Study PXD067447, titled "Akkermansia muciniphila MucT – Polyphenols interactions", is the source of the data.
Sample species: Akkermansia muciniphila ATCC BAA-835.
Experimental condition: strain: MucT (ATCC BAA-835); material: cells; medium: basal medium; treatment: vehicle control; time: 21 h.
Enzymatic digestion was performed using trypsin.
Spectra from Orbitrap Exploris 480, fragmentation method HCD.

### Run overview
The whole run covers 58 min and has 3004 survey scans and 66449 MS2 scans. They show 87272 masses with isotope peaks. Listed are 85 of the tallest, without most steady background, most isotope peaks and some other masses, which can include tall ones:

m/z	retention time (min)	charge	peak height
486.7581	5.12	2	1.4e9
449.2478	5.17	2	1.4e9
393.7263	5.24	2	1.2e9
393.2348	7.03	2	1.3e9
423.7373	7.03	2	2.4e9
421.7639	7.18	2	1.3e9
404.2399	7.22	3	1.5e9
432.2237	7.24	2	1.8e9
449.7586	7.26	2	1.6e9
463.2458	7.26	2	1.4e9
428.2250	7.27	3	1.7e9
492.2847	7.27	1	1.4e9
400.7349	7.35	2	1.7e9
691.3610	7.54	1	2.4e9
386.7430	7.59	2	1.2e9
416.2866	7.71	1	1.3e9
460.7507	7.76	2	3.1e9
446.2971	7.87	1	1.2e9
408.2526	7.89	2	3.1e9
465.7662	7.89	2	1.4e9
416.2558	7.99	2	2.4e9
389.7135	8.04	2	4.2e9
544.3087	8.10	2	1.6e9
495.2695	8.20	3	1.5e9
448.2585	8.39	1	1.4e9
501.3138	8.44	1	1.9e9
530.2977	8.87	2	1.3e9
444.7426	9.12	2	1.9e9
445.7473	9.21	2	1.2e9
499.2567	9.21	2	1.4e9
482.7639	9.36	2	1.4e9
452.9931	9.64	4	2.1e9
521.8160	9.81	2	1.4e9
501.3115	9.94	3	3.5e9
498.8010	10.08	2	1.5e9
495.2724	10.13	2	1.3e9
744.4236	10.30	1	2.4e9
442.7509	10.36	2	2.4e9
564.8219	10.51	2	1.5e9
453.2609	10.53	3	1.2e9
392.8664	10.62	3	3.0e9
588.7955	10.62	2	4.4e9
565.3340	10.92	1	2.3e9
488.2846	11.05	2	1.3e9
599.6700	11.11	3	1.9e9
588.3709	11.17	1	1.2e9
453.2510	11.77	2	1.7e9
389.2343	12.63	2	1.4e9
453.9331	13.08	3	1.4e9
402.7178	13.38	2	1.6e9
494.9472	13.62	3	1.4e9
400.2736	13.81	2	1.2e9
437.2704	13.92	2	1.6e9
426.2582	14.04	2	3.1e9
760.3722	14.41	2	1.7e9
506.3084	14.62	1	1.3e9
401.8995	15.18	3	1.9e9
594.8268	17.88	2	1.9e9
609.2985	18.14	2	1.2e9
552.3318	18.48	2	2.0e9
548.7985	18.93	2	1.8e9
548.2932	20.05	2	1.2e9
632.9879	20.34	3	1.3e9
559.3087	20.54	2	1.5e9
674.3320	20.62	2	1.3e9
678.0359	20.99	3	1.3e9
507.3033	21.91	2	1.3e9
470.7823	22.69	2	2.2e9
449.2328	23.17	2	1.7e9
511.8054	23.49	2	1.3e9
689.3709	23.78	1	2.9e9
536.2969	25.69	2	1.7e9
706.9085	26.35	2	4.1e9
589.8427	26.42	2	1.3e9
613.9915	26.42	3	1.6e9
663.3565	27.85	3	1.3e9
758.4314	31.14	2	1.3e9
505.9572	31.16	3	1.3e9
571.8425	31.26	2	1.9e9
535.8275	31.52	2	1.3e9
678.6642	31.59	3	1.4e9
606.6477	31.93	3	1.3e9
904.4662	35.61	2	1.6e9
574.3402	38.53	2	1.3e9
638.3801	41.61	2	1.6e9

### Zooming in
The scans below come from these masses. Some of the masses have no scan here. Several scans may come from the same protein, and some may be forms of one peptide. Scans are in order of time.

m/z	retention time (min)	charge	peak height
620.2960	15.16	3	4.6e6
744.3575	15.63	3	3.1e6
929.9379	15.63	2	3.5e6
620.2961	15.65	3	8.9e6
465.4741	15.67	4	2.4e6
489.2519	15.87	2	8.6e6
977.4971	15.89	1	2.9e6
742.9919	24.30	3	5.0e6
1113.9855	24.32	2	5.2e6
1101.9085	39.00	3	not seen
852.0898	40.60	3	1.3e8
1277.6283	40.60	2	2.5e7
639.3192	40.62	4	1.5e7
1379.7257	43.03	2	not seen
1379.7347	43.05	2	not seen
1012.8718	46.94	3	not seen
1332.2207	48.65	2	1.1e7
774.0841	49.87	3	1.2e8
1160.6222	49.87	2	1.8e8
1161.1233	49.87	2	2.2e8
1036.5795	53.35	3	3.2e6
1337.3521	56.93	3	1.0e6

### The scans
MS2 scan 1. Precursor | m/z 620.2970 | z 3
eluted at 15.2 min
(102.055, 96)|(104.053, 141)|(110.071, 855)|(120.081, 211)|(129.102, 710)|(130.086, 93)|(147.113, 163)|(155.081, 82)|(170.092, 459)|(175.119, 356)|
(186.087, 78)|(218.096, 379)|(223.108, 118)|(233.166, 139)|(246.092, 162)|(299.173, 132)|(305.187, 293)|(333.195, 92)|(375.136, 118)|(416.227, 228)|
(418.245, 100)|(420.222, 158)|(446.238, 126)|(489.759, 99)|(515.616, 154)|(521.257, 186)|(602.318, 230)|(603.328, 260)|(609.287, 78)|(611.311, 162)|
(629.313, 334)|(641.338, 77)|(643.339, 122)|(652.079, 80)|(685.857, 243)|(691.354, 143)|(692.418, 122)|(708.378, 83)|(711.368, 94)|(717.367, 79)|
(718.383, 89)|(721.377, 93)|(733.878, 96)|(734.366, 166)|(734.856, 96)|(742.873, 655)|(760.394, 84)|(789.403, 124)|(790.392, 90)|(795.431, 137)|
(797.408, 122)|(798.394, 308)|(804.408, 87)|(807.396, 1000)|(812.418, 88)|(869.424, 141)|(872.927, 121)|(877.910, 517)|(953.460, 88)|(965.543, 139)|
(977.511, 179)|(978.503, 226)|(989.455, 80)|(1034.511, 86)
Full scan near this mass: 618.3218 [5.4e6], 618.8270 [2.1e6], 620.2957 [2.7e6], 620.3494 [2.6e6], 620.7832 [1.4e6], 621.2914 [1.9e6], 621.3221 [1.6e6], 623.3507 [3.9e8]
Proposed sequence: NMENLTNDRLHTN(+0.98)GTK
ID confidence: 0.95
Assignments: 807.396 y(14)++, 110.071 imm. H, 129.102 y(1)-H2O, 742.873 y(13)++, 218.096 a(2), 629.313 y(11)++, 798.394 y(14)-H2O++, 305.187 y(3), 685.857 y(12)++, 521.257 y(5), 734.366 y(13)-NH3++, 147.113 y(1), 246.092 b(2), 104.053 imm. M, 872.927 y(15)++, 375.136 b(3), 733.878 y(13)-H2O++, 102.055 imm. E, 130.086 y(1)-NH3

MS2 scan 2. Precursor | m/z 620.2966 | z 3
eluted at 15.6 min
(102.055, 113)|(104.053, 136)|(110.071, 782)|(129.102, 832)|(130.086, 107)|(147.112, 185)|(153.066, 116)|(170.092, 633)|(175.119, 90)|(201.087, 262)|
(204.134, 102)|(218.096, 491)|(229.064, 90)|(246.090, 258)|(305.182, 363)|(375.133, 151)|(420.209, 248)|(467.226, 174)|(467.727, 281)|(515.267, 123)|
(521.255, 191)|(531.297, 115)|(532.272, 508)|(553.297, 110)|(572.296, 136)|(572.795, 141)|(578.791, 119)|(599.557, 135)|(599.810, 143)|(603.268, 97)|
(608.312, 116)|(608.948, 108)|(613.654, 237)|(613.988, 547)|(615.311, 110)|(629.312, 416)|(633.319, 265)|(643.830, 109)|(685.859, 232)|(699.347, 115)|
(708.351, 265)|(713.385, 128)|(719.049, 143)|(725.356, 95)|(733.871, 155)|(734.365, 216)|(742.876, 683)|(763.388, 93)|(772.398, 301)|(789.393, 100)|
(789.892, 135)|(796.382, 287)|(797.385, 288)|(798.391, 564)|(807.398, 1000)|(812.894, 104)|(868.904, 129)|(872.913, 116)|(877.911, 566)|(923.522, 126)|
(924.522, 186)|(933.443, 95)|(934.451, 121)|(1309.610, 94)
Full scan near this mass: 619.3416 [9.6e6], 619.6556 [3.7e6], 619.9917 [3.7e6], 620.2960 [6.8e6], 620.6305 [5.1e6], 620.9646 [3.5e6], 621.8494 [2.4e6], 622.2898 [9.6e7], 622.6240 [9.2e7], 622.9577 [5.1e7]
The same precursor as scan 1 and at about the same time. Recurring here: scan 1's y(1), y(3), y(5), y(11)++, y(12)++, y(13)++, y(14)++ and y(15)++.
Proposed sequence: NMENLTNDRLHTN(+0.98)GTK
ID confidence: 0.99
Assignments: 807.398 y(14)++, 129.102 y(1)-H2O, 110.071 imm. H, 742.876 y(13)++, 798.391 y(14)-H2O++, 218.096 a(2), 629.312 y(11)++, 305.182 y(3), 246.090 b(2), 420.209 y(4), 685.859 y(12)++, 734.365 y(13)-NH3++, 521.255 y(5), 147.112 y(1), 467.226 internal-LHTN(+0.98), 733.871 y(13)-H2O++, 375.133 b(3), 104.053 imm. M, 578.791 y(10)++, 872.913 y(15)++, 102.055 imm. E, 130.086 y(1)-NH3, 229.064 b(2)-NH3

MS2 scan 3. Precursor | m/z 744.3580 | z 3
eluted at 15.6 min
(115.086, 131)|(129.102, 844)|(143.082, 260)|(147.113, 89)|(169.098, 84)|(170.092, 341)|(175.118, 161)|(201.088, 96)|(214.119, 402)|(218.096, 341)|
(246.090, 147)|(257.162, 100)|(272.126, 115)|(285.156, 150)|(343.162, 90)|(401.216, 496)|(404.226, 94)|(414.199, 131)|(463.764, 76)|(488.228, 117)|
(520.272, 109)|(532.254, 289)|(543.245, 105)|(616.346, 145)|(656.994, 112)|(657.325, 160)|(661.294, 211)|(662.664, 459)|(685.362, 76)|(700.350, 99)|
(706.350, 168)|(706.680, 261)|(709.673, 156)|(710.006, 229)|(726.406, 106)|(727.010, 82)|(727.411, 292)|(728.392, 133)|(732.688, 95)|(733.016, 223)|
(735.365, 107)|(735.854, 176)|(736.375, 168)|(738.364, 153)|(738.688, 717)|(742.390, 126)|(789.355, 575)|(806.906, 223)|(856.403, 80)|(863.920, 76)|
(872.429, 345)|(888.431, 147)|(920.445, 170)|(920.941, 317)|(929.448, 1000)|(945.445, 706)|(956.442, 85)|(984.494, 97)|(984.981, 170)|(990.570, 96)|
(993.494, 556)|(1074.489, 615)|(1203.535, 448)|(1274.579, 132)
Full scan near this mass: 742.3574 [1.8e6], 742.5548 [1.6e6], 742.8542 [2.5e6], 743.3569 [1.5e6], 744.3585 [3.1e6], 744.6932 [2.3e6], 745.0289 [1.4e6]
Compared with scan 1, the neutral mass is about 372.18 Da heavier. Recurring here: that scan's b(2) and y(1). Moved by the same mass, divided by the ion's charge: scan 1's y(14)++ to 993.494 (y(17)++ here).
Proposed sequence: NMKNMENLTNDRLHTNGTK
ID confidence: 0.99
Assignments: 929.448 y(16)++, 129.102 y(1)-H2O, 738.688 p-NH3+++, 993.494 y(17)++, 401.216 y(4)-H2O, 662.664 y(17)+++, 872.429 y(15)++, 218.096 a(2), 920.941 y(16)-NH3++, 706.680 y(18)+++ iso1, 806.906 y(14)++, 920.445 y(16)-H2O++, 984.981 y(17)-NH3++, 706.350 y(18)+++, 657.325 y(6), 246.090 b(2), 742.390 y(13)++, 488.228 b(4), 520.272 y(5), 984.494 y(17)-H2O++, 147.113 y(1), 856.403 b(14)++, 463.764 y(8)++, 863.920 y(15)-NH3++, 685.362 y(12)++
Probably co-isolated: AAAAEEGVQEMPER/2 at m/z 744.34, with 143.082 b(2), 175.118 y(1), 214.119 b(3), 285.156 b(4), 414.199 b(5), 532.254 y(4), 543.245 b(6), 661.294 y(5), 789.355 y(6), 945.445 y(8), 1074.489 y(9), 1203.535 y(10)

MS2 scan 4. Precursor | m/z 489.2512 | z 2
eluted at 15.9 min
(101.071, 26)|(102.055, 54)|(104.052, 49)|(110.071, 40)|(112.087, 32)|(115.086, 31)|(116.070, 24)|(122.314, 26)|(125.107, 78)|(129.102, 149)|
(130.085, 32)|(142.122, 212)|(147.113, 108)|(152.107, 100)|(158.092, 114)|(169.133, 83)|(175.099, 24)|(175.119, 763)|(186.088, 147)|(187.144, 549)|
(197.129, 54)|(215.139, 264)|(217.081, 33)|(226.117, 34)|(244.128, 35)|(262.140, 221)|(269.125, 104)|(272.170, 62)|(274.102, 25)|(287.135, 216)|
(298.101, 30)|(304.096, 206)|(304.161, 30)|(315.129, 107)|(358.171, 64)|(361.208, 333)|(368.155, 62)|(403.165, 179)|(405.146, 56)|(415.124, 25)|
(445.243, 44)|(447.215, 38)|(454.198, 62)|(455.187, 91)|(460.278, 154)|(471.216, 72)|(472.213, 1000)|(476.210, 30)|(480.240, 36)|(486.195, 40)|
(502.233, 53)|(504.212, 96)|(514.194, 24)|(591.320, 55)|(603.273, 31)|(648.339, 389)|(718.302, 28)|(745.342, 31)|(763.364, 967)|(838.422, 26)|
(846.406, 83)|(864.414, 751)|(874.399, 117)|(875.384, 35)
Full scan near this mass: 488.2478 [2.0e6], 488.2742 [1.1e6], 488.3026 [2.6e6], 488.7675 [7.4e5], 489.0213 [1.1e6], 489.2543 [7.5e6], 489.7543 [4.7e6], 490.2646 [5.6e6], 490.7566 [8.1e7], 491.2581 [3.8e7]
Proposed sequence: LTDGMVVDK
ID confidence: 0.99
Assignments: 763.364 y(7), 864.414 y(8), 187.144 a(2), 648.339 y(6), 361.208 y(3), 215.139 b(2), 262.140 y(2), 304.096 internal-DGM, 403.165 internal-DGMV, 460.278 y(4), 129.102 y(1)-H2O, 147.113 y(1), 846.406 y(8)-H2O, 405.146 internal-TDGM, 591.320 y(5), 197.129 b(2)-H2O, 104.052 imm. M, 244.128 y(2)-H2O, 217.081 internal-TD, 130.085 y(1)-NH3, 274.102 internal-TDG

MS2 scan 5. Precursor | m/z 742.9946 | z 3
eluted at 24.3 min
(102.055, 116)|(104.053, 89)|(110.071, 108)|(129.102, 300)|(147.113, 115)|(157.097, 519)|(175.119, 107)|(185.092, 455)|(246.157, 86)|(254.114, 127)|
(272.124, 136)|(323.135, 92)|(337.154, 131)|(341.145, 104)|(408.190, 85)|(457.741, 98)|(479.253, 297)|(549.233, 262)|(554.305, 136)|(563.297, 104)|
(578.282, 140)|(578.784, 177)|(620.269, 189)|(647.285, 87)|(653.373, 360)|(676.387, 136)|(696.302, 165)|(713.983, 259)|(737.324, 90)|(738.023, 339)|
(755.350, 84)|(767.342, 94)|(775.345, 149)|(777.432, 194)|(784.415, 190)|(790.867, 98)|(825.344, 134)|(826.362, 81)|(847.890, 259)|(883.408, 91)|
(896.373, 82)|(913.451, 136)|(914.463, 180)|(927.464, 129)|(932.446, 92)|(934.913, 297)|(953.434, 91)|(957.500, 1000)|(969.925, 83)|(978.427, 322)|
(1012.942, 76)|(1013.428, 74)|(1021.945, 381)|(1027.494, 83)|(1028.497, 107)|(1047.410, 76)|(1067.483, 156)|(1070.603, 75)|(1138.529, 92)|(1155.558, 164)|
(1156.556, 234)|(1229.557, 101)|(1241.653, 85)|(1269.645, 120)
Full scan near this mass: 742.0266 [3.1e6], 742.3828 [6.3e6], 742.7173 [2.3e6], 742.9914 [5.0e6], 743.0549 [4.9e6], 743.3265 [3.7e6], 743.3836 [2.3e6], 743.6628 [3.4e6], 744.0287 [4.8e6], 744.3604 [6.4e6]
Proposed sequence: SPSSC(+71.04)GGAAEEINKEFPDSCK
ID confidence: 0.70
Other contenders: another sequence or form 0.30
Assignments: 157.097 a(2), 185.092 b(2), 1021.945 y(19)++, 978.427 y(18)++, 129.102 y(1)-H2O, 934.913 y(17)++, 549.233 y(5), 847.890 y(16)++, 713.983 y(20)+++, 696.302 y(6), 1067.483 y(9), 272.124 b(3), 825.344 y(7), 337.154 y(3), 254.114 b(3)-H2O, 102.055 imm. E, 147.113 y(1), 341.145 b(4)-H2O, 790.867 y(14)++, 953.434 y(8), 737.324 p-NH3+++, 755.350 y(13)++, 1047.410 b(11), 1012.942 y(19)-H2O++, 1013.428 y(19)-NH3++

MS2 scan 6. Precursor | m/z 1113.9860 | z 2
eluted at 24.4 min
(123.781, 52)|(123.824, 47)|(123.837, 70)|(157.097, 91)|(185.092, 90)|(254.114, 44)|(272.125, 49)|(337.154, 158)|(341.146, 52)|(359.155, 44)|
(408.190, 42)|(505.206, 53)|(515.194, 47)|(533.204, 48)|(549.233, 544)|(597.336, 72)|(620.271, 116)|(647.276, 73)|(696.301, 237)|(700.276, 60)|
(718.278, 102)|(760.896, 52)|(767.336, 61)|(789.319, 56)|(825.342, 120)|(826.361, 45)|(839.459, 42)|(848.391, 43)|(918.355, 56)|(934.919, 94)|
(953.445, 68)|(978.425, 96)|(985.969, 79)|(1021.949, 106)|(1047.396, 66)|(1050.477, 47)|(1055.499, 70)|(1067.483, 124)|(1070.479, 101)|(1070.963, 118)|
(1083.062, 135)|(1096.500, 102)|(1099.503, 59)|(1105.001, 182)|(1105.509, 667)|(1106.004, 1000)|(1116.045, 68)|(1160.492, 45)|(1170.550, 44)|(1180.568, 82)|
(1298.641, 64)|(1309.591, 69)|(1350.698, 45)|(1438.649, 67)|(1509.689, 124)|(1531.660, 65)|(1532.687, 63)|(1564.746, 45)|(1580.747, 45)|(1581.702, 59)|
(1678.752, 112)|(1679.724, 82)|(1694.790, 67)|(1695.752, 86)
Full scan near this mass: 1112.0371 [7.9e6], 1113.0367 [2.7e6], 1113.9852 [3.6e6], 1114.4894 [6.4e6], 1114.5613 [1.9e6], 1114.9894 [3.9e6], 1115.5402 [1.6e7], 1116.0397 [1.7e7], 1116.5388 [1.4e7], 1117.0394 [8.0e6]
Proposed sequence: SPSSC(+71.04)GGAAEEINKEFPDSCK
ID confidence: 0.90
Assignments: 549.233 y(5), 696.301 y(6), 1105.001 p-H2O++, 337.154 y(3), 1509.689 y(13), 1067.483 y(9), 825.342 y(7), 1678.752 b(16), 1021.949 y(19)++, 718.278 b(8), 1070.479 y(20)++, 978.425 y(18)++, 934.919 y(17)++, 157.097 a(2), 185.092 b(2), 1180.568 y(10), 1309.591 y(11), 953.445 y(8), 1694.790 y(16), 1438.649 y(12), 1047.396 b(11), 1531.660 b(15), 700.276 b(8)-H2O, 789.319 b(9), 918.355 b(10), 505.206 a(5), 341.146 b(4)-H2O, 272.125 b(3), 533.204 b(5), 1050.477 y(9)-NH3, 515.194 b(5)-H2O, 1160.492 b(12), 1580.747 y(14), 359.155 b(4), 254.114 b(3)-H2O

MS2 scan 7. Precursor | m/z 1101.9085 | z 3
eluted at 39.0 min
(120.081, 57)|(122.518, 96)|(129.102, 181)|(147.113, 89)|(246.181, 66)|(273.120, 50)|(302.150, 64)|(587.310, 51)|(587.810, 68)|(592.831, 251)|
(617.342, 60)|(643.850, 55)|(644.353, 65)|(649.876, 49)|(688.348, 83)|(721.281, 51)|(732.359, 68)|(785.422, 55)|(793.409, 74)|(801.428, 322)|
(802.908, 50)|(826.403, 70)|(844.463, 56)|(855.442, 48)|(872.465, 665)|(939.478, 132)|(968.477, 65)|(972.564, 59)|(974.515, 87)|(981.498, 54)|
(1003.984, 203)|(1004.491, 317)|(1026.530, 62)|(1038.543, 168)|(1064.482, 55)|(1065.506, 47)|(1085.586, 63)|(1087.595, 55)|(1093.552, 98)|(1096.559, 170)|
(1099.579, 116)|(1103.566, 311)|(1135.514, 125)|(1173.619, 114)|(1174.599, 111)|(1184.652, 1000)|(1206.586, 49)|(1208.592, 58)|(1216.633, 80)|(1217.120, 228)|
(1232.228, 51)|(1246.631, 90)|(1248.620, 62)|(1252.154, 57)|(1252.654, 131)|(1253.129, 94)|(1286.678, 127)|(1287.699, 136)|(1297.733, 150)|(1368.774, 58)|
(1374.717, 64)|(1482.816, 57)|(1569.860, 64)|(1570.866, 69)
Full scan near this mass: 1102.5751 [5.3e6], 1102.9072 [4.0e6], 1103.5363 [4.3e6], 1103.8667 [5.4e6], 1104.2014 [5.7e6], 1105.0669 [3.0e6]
Proposed sequence: KVTC(+71.04)NAIAPGFISTEMSNAIPDNLKEEIVK
ID confidence: 0.70
Other contenders: another sequence or form 0.30
Assignments: 1184.652 y(10), 872.465 b(8), 801.428 b(7), 1004.491 b(19)++ iso1, 592.831 y(10)++, 1003.984 b(19)++, 129.102 y(1)-H2O, 1297.733 y(11), 1252.654 y(23)++ iso1, 1286.678 b(12), 1173.619 b(11), 147.113 y(1), 688.348 b(6), 1216.633 y(22)++, 793.409 b(15)-H2O++, 1570.866 y(14) iso1, 587.810 b(11)++ iso1, 246.181 y(2), 644.353 b(12)++ iso1, 968.477 b(18)++, 1569.860 y(14), 302.150 internal-PGF, 1026.530 b(10), 617.342 y(5), 972.564 y(8), 1368.774 y(12), 1482.816 y(13), 1252.154 y(23)++, 120.081 imm. F, 785.422 y(14)++, 643.850 b(12)++, 1087.595 y(9), 587.310 b(11)++, 273.120 internal-SNA, 855.442 b(8)-NH3

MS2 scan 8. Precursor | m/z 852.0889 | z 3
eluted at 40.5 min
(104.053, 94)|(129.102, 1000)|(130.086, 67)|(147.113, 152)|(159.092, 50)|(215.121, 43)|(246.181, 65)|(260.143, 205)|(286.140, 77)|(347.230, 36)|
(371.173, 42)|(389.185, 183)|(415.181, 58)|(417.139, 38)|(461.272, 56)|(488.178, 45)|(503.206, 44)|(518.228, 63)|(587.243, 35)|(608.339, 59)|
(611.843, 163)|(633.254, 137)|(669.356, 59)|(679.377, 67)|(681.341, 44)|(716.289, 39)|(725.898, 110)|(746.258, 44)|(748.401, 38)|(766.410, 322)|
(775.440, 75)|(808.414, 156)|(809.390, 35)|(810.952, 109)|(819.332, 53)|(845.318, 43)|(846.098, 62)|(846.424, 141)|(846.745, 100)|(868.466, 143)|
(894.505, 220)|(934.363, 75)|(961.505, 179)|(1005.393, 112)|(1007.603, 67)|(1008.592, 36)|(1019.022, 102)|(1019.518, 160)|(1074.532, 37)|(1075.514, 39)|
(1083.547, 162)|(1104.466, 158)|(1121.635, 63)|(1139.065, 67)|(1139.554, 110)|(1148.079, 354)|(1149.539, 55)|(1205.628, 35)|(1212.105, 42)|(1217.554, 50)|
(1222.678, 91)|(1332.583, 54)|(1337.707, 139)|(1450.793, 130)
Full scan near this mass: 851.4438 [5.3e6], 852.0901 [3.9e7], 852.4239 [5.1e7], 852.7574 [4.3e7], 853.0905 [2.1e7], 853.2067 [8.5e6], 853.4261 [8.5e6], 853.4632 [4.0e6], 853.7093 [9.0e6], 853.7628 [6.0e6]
Proposed sequence: MKEEDWDAVLDTNLKSAFNTVK
ID confidence: 0.99
Assignments: 129.102 y(1)-H2O, 766.410 y(7), 894.505 y(8), 260.143 b(2), 389.185 b(3), 961.505 y(17)++, 611.843 y(11)++, 1083.547 y(19)++, 1019.518 y(18)++ iso1, 1104.466 b(9), 808.414 y(21)+++, 147.113 y(1), 868.466 y(16)++, 1337.707 y(12), 633.254 b(5), 1450.793 y(13), 1005.393 b(8), 725.898 y(13)++, 1139.554 y(20)-NH3++, 810.952 y(15)++, 1019.022 y(18)++, 104.053 imm. M, 1222.678 y(11), 286.140 internal-DAV, 775.440 y(14)++, 934.363 b(7), 679.377 y(6), 130.086 y(1)-NH3, 1139.065 y(20)-H2O++, 246.181 y(2), 1121.635 y(10), 518.228 b(4), 608.339 y(5), 669.356 y(12)++, 461.272 y(4), 1332.583 b(11), 819.332 b(6), 1217.554 b(10), 159.092 imm. W, 488.178 internal-DWDA, 503.206 b(8)++, 371.173 b(3)-H2O, 1212.105 y(21)++, 748.401 y(7)-H2O, 417.139 internal-DWD, 1074.532 y(19)-H2O++, 347.230 y(3)

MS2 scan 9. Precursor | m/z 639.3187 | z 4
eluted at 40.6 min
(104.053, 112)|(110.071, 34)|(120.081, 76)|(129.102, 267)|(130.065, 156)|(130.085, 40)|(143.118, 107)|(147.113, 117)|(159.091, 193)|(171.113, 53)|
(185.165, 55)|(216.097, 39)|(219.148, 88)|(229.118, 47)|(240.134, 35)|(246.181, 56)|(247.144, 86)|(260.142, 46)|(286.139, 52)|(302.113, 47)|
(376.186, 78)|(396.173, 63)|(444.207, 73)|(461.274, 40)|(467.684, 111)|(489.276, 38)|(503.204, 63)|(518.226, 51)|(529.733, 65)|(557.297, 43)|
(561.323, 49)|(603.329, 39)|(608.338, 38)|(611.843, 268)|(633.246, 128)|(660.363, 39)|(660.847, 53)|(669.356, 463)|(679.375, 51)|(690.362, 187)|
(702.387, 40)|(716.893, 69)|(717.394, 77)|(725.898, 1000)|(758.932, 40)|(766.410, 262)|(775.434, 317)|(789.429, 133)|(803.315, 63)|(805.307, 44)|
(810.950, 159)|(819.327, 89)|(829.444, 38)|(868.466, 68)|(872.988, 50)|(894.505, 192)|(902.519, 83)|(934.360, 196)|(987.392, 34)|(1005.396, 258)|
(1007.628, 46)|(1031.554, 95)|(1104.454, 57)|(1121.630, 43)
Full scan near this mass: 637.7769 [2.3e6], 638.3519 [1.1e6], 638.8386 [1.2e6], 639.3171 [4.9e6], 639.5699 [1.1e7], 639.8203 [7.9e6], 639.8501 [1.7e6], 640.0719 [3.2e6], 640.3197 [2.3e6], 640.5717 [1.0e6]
Same neutral mass as scan 8, at another charge and at about the same time. Shared peaks include that scan's y(8), y(10), y(11)++, y(12)++, y(13)++, y(14)++, y(15)++ and y(16)++.
Proposed sequence: MKEEDWDAVLDTNLKSAFNTVK
ID confidence: 0.99
Assignments: 725.898 y(13)++, 669.356 y(12)++, 775.434 y(14)++, 611.843 y(11)++, 129.102 y(1)-H2O, 766.410 y(7), 1005.396 b(8), 934.360 b(7), 159.091 imm. W, 894.505 y(8), 810.950 y(15)++, 633.246 b(5), 147.113 y(1), 104.053 imm. M, 467.684 b(7)++, 143.118 internal-AV-CO, 819.327 b(6), 717.394 y(13)-H2O++ iso1, 120.081 imm. F, 444.207 internal-LDTN, 716.893 y(13)-H2O++, 868.466 y(16)++, 503.204 b(8)++, 1104.454 b(9), 246.181 y(2), 171.113 internal-AV, 660.847 y(12)-NH3++, 286.139 internal-DAV, 518.226 b(4), 679.375 y(6), 561.323 y(10)++, 302.113 internal-DW, 229.118 internal-LD, 260.142 b(2), 1121.630 y(10), 130.085 y(1)-NH3, 461.274 y(4), 603.329 y(11)-NH3++, 216.097 internal-TN, 608.338 y(5), 987.392 b(8)-H2O
Probably co-isolated: VFELVGDMVLR/2 at m/z 639.35, with 247.144 b(2), 376.186 b(3), 690.362 y(6), 789.429 y(7), 1031.554 y(9)

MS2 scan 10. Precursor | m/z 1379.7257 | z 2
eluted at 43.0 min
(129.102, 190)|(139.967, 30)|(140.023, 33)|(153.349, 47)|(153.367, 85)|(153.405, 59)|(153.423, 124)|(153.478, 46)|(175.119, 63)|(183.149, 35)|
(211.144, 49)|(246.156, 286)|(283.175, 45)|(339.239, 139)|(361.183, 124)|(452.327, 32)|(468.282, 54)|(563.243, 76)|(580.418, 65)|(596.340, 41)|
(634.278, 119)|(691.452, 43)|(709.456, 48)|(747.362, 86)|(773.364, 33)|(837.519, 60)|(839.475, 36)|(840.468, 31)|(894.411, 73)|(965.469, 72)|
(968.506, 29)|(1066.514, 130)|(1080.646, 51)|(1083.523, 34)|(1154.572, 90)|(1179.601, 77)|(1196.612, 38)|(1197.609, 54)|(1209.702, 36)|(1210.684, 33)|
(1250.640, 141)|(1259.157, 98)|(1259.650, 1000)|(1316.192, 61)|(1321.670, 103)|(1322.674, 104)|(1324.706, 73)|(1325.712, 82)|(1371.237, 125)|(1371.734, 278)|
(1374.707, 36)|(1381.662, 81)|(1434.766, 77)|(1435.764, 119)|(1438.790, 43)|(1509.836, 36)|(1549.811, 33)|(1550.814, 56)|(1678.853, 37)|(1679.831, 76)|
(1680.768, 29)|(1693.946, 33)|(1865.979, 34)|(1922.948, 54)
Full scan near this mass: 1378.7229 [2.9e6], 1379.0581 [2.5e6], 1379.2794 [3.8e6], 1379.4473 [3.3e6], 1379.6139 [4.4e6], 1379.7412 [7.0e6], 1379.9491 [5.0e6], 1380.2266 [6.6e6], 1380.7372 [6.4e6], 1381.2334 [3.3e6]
Proposed sequence: KIPLKEQGSVEDIAALTAFLASDDAR
ID confidence: 0.90
Assignments: 246.156 y(2), 1371.734 p-NH3++ iso1, 1250.640 y(12), 339.239 b(3), 1066.514 y(10), 1371.237 p-NH3++, 361.183 y(3), 1435.764 y(14) iso1, 634.278 y(6), 1322.674 y(13) iso1, 1321.670 y(13), 1259.157 y(24)++, 747.362 y(7), 1325.712 b(12) iso1, 1434.766 y(14), 1179.601 y(11), 563.243 y(5), 1324.706 b(12), 965.469 y(9), 580.418 b(5), 175.119 y(1), 837.519 b(7), 468.282 internal-PLKE, 1080.646 b(10), 709.456 b(6), 691.452 b(6)-H2O, 596.340 internal-PLKEQ, 1678.853 y(16), 1209.702 b(11), 452.327 b(4)

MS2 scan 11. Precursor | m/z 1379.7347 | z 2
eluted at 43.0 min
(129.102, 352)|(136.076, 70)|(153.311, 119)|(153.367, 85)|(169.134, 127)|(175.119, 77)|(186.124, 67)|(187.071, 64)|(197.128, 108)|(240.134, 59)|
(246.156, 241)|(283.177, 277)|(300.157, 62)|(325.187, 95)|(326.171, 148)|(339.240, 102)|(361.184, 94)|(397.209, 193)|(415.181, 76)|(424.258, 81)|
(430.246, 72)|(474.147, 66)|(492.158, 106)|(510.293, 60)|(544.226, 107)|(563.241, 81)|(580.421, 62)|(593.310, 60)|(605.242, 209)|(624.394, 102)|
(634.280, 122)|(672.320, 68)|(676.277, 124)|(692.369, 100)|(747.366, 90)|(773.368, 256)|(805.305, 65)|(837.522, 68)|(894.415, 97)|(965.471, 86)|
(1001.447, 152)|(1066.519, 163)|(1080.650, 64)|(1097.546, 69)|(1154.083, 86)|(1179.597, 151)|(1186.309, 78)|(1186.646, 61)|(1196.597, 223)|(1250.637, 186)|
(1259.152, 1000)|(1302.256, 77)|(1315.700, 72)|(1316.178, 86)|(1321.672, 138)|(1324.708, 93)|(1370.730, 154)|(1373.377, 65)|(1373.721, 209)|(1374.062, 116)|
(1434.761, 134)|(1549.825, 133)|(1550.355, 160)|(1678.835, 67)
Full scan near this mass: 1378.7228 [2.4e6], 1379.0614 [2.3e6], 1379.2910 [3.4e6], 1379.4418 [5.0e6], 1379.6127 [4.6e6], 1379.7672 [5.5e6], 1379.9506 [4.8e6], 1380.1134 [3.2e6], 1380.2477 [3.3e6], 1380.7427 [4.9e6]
Same precursor as scan 10 and at about the same time. Shared peaks include that scan's y(9), y(10), y(11), y(12), y(13), y(14), y(16) and y(24)++.
Proposed sequence: KIPLKEQGSVEDIAALTAFLASDDAR
ID confidence: 0.99
Assignments: 1259.152 y(24)++, 246.156 y(2), 1250.637 y(12), 1066.519 y(10), 1370.730 p-H2O++, 1179.597 y(11), 1321.672 y(13), 1434.761 y(14), 634.280 y(6), 339.240 b(3), 361.184 y(3), 1324.708 b(12), 747.366 y(7), 965.471 y(9), 1154.083 y(22)++, 563.241 y(5), 175.119 y(1), 1315.700 y(25)++, 837.522 b(7), 1678.835 y(16), 1080.650 b(10), 187.071 internal-DA, 300.157 internal-DIA, 580.421 b(5)

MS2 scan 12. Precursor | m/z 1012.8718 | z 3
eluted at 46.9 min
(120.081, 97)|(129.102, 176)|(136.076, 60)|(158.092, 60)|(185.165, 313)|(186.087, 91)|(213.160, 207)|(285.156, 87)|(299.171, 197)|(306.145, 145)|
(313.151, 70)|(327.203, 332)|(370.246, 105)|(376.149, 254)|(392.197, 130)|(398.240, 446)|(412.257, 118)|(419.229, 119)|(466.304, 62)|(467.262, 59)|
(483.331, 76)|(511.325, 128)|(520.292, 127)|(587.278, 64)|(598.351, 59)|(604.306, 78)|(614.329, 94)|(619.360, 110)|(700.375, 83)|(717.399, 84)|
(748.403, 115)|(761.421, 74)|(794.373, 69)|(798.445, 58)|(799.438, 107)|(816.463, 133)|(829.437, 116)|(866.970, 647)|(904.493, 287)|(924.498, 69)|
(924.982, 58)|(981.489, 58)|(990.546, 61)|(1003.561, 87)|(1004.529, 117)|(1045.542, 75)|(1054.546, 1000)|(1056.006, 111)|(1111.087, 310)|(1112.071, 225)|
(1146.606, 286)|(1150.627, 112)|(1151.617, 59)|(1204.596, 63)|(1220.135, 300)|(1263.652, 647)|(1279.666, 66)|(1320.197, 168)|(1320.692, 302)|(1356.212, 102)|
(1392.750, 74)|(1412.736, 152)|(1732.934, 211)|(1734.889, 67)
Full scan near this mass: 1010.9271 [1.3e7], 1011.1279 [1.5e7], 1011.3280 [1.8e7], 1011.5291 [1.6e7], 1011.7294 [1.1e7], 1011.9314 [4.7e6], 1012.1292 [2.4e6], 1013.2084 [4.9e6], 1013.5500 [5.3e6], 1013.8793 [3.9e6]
Proposed sequence: LVNALSFALPYDPKDLEFVGVEVKNMK
ID confidence: 0.99
Assignments: 1054.546 y(18)++, 866.970 y(15)++, 1263.652 y(22)++, 398.240 b(4), 327.203 b(3), 185.165 a(2), 1111.087 y(19)++, 1320.692 y(23)++ iso1, 1220.135 y(21)++, 904.493 y(8), 1146.606 y(20)++, 376.149 internal-PYD, 1732.934 y(15), 213.160 b(2), 299.171 internal-NAL, 129.102 y(1)-H2O, 1320.197 y(23)++, 1412.736 y(25)++, 306.145 internal-SFA, 816.463 b(8), 392.197 y(3), 511.325 b(5), 520.292 y(4), 419.229 internal-ALSF, 748.403 y(6), 1150.627 y(10), 619.360 y(5), 799.438 b(8)-NH3, 370.246 a(4), 120.081 imm. F, 186.087 internal-NA, 285.156 internal-VNA, 1003.561 y(9), 483.331 a(5), 1045.542 y(18)-H2O++, 1392.750 y(12), 1279.666 y(11), 136.076 imm. Y, 158.092 internal-NA-CO, 598.351 b(6), 798.445 b(8)-H2O

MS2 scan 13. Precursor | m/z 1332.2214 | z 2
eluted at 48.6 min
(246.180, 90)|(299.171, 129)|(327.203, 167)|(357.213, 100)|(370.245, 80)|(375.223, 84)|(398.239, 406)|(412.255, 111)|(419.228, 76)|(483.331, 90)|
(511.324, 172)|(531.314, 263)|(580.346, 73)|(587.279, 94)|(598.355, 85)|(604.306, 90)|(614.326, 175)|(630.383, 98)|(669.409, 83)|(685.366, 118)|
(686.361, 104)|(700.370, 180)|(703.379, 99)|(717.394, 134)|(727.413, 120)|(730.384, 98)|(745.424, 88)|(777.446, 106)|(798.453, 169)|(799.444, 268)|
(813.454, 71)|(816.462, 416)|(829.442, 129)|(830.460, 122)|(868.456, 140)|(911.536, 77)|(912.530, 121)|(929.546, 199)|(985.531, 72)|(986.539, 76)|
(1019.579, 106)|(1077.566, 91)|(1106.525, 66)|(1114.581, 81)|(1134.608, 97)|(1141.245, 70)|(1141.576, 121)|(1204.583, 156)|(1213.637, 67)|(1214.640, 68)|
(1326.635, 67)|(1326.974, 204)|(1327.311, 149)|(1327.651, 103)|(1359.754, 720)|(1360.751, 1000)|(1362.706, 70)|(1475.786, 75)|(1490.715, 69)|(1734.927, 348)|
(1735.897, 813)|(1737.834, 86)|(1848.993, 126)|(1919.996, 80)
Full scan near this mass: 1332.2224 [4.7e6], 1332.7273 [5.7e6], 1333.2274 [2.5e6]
Against scan 12, this peptide measures about 373.17 Da lighter. The peaks in common include that scan's b(3), b(4), b(5), b(6) and b(8). Shifted by that mass: scan 12's y(9) to 630.383 (y(6) here), y(10) to 777.446 (y(7) here), y(12) to 1019.579 (y(9) here), y(15) to 1359.754 (y(12) here).
Proposed sequence: LVNALSFALPYDPKDLEFVGVEVK
ID confidence: 0.99
Assignments: 1360.751 y(12) iso1, 1359.754 y(12), 816.462 b(8), 398.239 b(4), 531.314 y(5), 929.546 b(9), 511.324 b(5), 798.453 b(8)-H2O, 327.203 b(3), 299.171 internal-NAL, 727.413 b(7)-H2O, 1019.579 y(9), 777.446 y(7), 357.213 y(3)-H2O, 630.383 y(6), 1134.608 y(10), 246.180 y(2), 483.331 a(5), 745.424 b(7), 598.355 b(6), 375.223 y(3), 370.245 a(4), 911.536 b(9)-H2O, 419.228 internal-ALSF, 580.346 b(6)-H2O

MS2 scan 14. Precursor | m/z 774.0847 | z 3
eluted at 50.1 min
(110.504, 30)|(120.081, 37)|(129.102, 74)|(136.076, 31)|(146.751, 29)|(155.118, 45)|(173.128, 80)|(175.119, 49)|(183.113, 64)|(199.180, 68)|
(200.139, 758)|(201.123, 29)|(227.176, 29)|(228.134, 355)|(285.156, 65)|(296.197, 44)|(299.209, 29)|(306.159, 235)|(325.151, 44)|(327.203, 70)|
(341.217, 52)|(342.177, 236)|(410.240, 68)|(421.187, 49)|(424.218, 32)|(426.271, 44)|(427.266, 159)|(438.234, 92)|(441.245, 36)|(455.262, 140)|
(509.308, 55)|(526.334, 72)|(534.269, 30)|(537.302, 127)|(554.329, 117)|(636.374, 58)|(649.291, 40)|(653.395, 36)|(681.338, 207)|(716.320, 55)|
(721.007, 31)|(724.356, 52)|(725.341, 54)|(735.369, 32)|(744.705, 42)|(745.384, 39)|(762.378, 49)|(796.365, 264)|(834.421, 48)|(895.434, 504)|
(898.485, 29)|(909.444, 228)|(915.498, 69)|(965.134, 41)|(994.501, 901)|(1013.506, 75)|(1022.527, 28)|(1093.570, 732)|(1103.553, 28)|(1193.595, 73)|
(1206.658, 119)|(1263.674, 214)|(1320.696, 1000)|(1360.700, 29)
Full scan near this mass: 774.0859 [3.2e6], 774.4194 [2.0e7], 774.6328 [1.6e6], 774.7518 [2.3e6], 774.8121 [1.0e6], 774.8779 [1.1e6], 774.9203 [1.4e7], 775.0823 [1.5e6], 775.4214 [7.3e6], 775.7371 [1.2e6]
Proposed sequence: IINMSSVIGLVGNIGQANYAASK
ID confidence: 0.90
Assignments: 909.444 y(9), 129.102 y(1)-H2O, 1193.595 y(12), 915.498 b(9), 199.180 a(2), 341.217 b(3), 724.356 y(7), 834.421 y(8)-H2O, 745.384 b(7), 136.076 imm. Y, 227.176 b(2), 1022.527 y(10)
Probably co-isolated: NIGGLVVVDFIDMR/2 at m/z 774.42, with 175.119 y(1), 228.134 b(2), 285.156 b(3), 306.159 y(2), 342.177 b(4), 421.187 y(3), 455.262 b(5), 534.269 y(4), 554.329 b(6), 653.395 b(7), 681.338 y(5), 796.365 y(6), 895.434 y(7), 994.501 y(8), 1093.570 y(9), 1206.658 y(10), 1263.674 y(11), 1320.696 y(12)

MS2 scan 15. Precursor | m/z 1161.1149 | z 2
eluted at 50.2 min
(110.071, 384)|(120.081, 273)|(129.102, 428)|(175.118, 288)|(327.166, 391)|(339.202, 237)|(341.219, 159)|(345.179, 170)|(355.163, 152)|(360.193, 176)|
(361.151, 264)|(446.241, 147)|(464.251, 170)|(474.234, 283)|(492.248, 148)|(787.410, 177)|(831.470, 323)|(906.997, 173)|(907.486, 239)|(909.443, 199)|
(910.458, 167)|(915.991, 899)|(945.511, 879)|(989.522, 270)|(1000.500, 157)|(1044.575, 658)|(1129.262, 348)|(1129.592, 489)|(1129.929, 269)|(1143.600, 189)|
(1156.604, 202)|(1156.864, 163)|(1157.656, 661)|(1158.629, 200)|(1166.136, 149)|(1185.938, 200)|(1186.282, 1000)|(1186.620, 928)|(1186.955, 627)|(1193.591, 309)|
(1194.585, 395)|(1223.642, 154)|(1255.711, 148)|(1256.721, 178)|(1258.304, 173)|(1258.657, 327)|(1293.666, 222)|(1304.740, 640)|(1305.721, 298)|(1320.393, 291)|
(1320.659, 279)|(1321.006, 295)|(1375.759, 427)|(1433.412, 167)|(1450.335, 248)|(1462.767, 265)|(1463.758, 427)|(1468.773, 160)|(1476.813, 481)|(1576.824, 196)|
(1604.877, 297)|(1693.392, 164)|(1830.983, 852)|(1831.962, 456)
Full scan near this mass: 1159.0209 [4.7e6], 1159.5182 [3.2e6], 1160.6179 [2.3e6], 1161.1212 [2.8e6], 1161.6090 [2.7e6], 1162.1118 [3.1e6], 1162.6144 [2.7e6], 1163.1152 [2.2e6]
Relative to scan 14, the neutral mass is about 0.98 Da heavier. Shared peaks include that scan's b(3) and y(9). Moved by the same mass: that scan's y(12) to 1194.585.
Proposed sequence: IINMSSVIGLVGN(+0.98)IGQANYAASK
ID confidence: 0.70
Other contenders: another sequence or form 0.30
Assignments: 1831.962 y(19)-H2O, 129.102 y(1)-H2O, 1463.758 y(15), 1194.585 y(12), 1293.666 y(13), 909.443 y(9), 1576.824 y(16), 341.219 b(3)

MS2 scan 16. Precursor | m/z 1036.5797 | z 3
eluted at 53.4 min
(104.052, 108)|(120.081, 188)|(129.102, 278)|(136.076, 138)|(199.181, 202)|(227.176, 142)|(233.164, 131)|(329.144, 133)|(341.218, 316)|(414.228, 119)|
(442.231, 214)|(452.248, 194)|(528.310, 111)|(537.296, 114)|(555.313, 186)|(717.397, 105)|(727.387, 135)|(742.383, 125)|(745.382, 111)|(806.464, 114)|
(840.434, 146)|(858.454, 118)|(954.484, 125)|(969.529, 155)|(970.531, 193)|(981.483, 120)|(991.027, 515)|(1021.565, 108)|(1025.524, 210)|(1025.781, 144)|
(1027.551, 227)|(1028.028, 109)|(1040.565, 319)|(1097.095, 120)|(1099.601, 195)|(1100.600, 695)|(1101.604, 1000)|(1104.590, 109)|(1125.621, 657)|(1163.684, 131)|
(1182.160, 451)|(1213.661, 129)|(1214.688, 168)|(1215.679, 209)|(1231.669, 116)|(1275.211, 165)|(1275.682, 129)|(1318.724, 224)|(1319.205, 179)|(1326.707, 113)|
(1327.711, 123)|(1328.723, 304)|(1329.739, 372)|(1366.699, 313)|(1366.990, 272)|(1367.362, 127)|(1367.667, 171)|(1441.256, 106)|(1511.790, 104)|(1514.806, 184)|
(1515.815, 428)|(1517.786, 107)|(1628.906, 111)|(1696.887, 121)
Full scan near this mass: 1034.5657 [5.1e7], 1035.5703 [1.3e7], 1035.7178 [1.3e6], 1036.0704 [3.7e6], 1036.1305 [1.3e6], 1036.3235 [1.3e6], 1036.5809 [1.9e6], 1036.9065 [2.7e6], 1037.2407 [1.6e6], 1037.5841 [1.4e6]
Relative to scan 14, the neutral mass is about 787.48 Da heavier. The peaks in common include that scan's b(2), b(3) and b(7).
Proposed sequence: IINMSSVIGLVGNIGQANYAASKAGLIGFTK
ID confidence: 0.90
Assignments: 1125.621 y(23)++, 991.027 y(20)++, 1182.160 y(24)++, 1040.565 y(21)++, 341.218 b(3), 1328.723 b(27)++, 129.102 y(1)-H2O, 1318.724 y(27)++, 199.181 a(2), 452.248 y(4), 120.081 imm. F, 1275.211 y(26)++, 840.434 y(17)-NH3++, 227.176 b(2), 136.076 imm. Y, 727.387 b(7)-H2O, 1163.684 y(12), 1696.887 y(17), 1097.095 y(22)++, 1231.669 y(25)++, 806.464 y(8), 745.382 b(7), 104.052 imm. M, 1441.256 y(29)++, 717.397 a(7)

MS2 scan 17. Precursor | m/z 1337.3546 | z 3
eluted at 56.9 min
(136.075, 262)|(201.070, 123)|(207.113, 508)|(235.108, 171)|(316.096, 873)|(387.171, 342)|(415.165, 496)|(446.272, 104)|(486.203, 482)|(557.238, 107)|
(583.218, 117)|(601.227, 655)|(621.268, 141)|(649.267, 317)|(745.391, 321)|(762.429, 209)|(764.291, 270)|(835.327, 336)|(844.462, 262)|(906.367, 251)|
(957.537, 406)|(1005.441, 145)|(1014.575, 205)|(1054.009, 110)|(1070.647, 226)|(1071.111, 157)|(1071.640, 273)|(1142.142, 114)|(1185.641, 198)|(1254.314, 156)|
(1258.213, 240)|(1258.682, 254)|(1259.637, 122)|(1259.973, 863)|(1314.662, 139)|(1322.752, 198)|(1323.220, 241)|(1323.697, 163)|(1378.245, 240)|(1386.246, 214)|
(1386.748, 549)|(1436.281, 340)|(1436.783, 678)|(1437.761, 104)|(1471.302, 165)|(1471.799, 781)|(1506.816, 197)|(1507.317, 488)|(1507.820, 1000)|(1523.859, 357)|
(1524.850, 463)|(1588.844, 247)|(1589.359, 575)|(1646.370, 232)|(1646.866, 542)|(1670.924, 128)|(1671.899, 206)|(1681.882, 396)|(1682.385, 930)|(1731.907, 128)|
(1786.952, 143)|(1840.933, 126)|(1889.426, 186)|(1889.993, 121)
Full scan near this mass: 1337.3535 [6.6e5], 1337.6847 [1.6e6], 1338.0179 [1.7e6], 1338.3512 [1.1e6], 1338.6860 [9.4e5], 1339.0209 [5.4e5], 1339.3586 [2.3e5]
Proposed sequence: AYPCDVADYAAVQETMAAILKDFPQIDILVNNAGITR
ID confidence: 0.90
Assignments: 1507.820 y(28)++ iso2, 316.096 internal-PCD, 601.227 internal-PCDVAD, 1386.748 y(25)++ iso1, 207.113 a(2), 415.165 internal-PCDV, 1507.317 y(28)++ iso1, 486.203 internal-PCDVA, 1524.850 y(14) iso1, 957.537 y(9), 1523.859 y(14), 835.327 b(8), 745.391 y(7), 649.267 b(6), 844.462 y(8), 136.075 imm. Y, 1070.647 y(10), 1386.246 y(25)++, 762.429 y(14)++, 1185.641 y(11), 1506.816 y(28)++, 235.108 b(2), 1471.302 y(27)++, 621.268 a(6), 1670.924 y(15), 446.272 y(4)

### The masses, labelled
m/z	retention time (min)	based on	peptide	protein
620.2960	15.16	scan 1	NMENLTNDRLHTN(+0.98)GTK	Glycoside hydrolase family 31 (B2UQU9)
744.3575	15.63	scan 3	NMKNMENLTNDRLHTNGTK	Glycoside hydrolase family 31 (B2UQU9)
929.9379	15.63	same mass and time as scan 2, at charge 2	NMENLTNDRLHTN(+0.98)GTK	Glycoside hydrolase family 31 (B2UQU9)
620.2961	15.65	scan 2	NMENLTNDRLHTN(+0.98)GTK	Glycoside hydrolase family 31 (B2UQU9)
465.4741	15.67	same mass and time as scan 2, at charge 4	NMENLTNDRLHTN(+0.98)GTK	Glycoside hydrolase family 31 (B2UQU9)
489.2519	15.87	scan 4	LTDGMVVDK	Glycoside hydrolase family 31 (B2UQU9)
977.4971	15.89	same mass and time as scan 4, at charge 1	LTDGMVVDK	Glycoside hydrolase family 31 (B2UQU9)
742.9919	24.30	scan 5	SPSSC(+71.04)GGAAEEINKEFPDSCK (uncertain)	3-oxoacyl-[acyl-carrier-protein] reductase (B2UQT7), if the peptide is right
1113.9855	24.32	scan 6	SPSSC(+71.04)GGAAEEINKEFPDSCK	3-oxoacyl-[acyl-carrier-protein] reductase (B2UQT7)
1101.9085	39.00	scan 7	KVTC(+71.04)NAIAPGFISTEMSNAIPDNLKEEIVK (uncertain)	3-oxoacyl-[acyl-carrier-protein] reductase (B2UQT7), if the peptide is right
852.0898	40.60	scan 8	MKEEDWDAVLDTNLKSAFNTVK	3-oxoacyl-[acyl-carrier-protein] reductase (B2UQT7)
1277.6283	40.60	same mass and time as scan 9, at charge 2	MKEEDWDAVLDTNLKSAFNTVK	3-oxoacyl-[acyl-carrier-protein] reductase (B2UQT7)
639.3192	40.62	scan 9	MKEEDWDAVLDTNLKSAFNTVK	3-oxoacyl-[acyl-carrier-protein] reductase (B2UQT7)
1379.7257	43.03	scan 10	KIPLKEQGSVEDIAALTAFLASDDAR	3-oxoacyl-[acyl-carrier-protein] reductase (B2UQT7)
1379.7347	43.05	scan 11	KIPLKEQGSVEDIAALTAFLASDDAR	3-oxoacyl-[acyl-carrier-protein] reductase (B2UQT7)
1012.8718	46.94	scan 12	LVNALSFALPYDPKDLEFVGVEVKNMK	Glycoside hydrolase family 31 (B2UQU9)
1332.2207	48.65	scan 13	LVNALSFALPYDPKDLEFVGVEVK	Glycoside hydrolase family 31 (B2UQU9)
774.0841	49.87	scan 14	IINMSSVIGLVGNIGQANYAASK	3-oxoacyl-[acyl-carrier-protein] reductase (B2UQT7)
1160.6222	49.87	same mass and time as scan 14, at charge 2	IINMSSVIGLVGNIGQANYAASK	3-oxoacyl-[acyl-carrier-protein] reductase (B2UQT7)
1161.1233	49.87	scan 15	IINMSSVIGLVGN(+0.98)IGQANYAASK (uncertain)	3-oxoacyl-[acyl-carrier-protein] reductase (B2UQT7), if the peptide is right
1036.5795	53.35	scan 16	IINMSSVIGLVGNIGQANYAASKAGLIGFTK	3-oxoacyl-[acyl-carrier-protein] reductase (B2UQT7)
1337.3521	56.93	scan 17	AYPCDVADYAAVQETMAAILKDFPQIDILVNNAGITR	3-oxoacyl-[acyl-carrier-protein] reductase (B2UQT7)

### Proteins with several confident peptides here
- Scans 1, 2, 3, 4, 12 and 13: 5 peptides of Glycoside hydrolase family 31 (Amuc_1008, B2UQU9). These scans cover residues 1216-1258 and 1296-1304 of its 1311 residues.
- Scans 6, 8, 9, 10, 11, 14, 16 and 17: 6 peptides of 3-oxoacyl-[acyl-carrier-protein] reductase (Amuc_0994, B2UQT7). These scans cover residues 39-96, 103-124, 138-168 and 208-233 of its 248 residues. Scans 5, 7 and 15 may belong here too.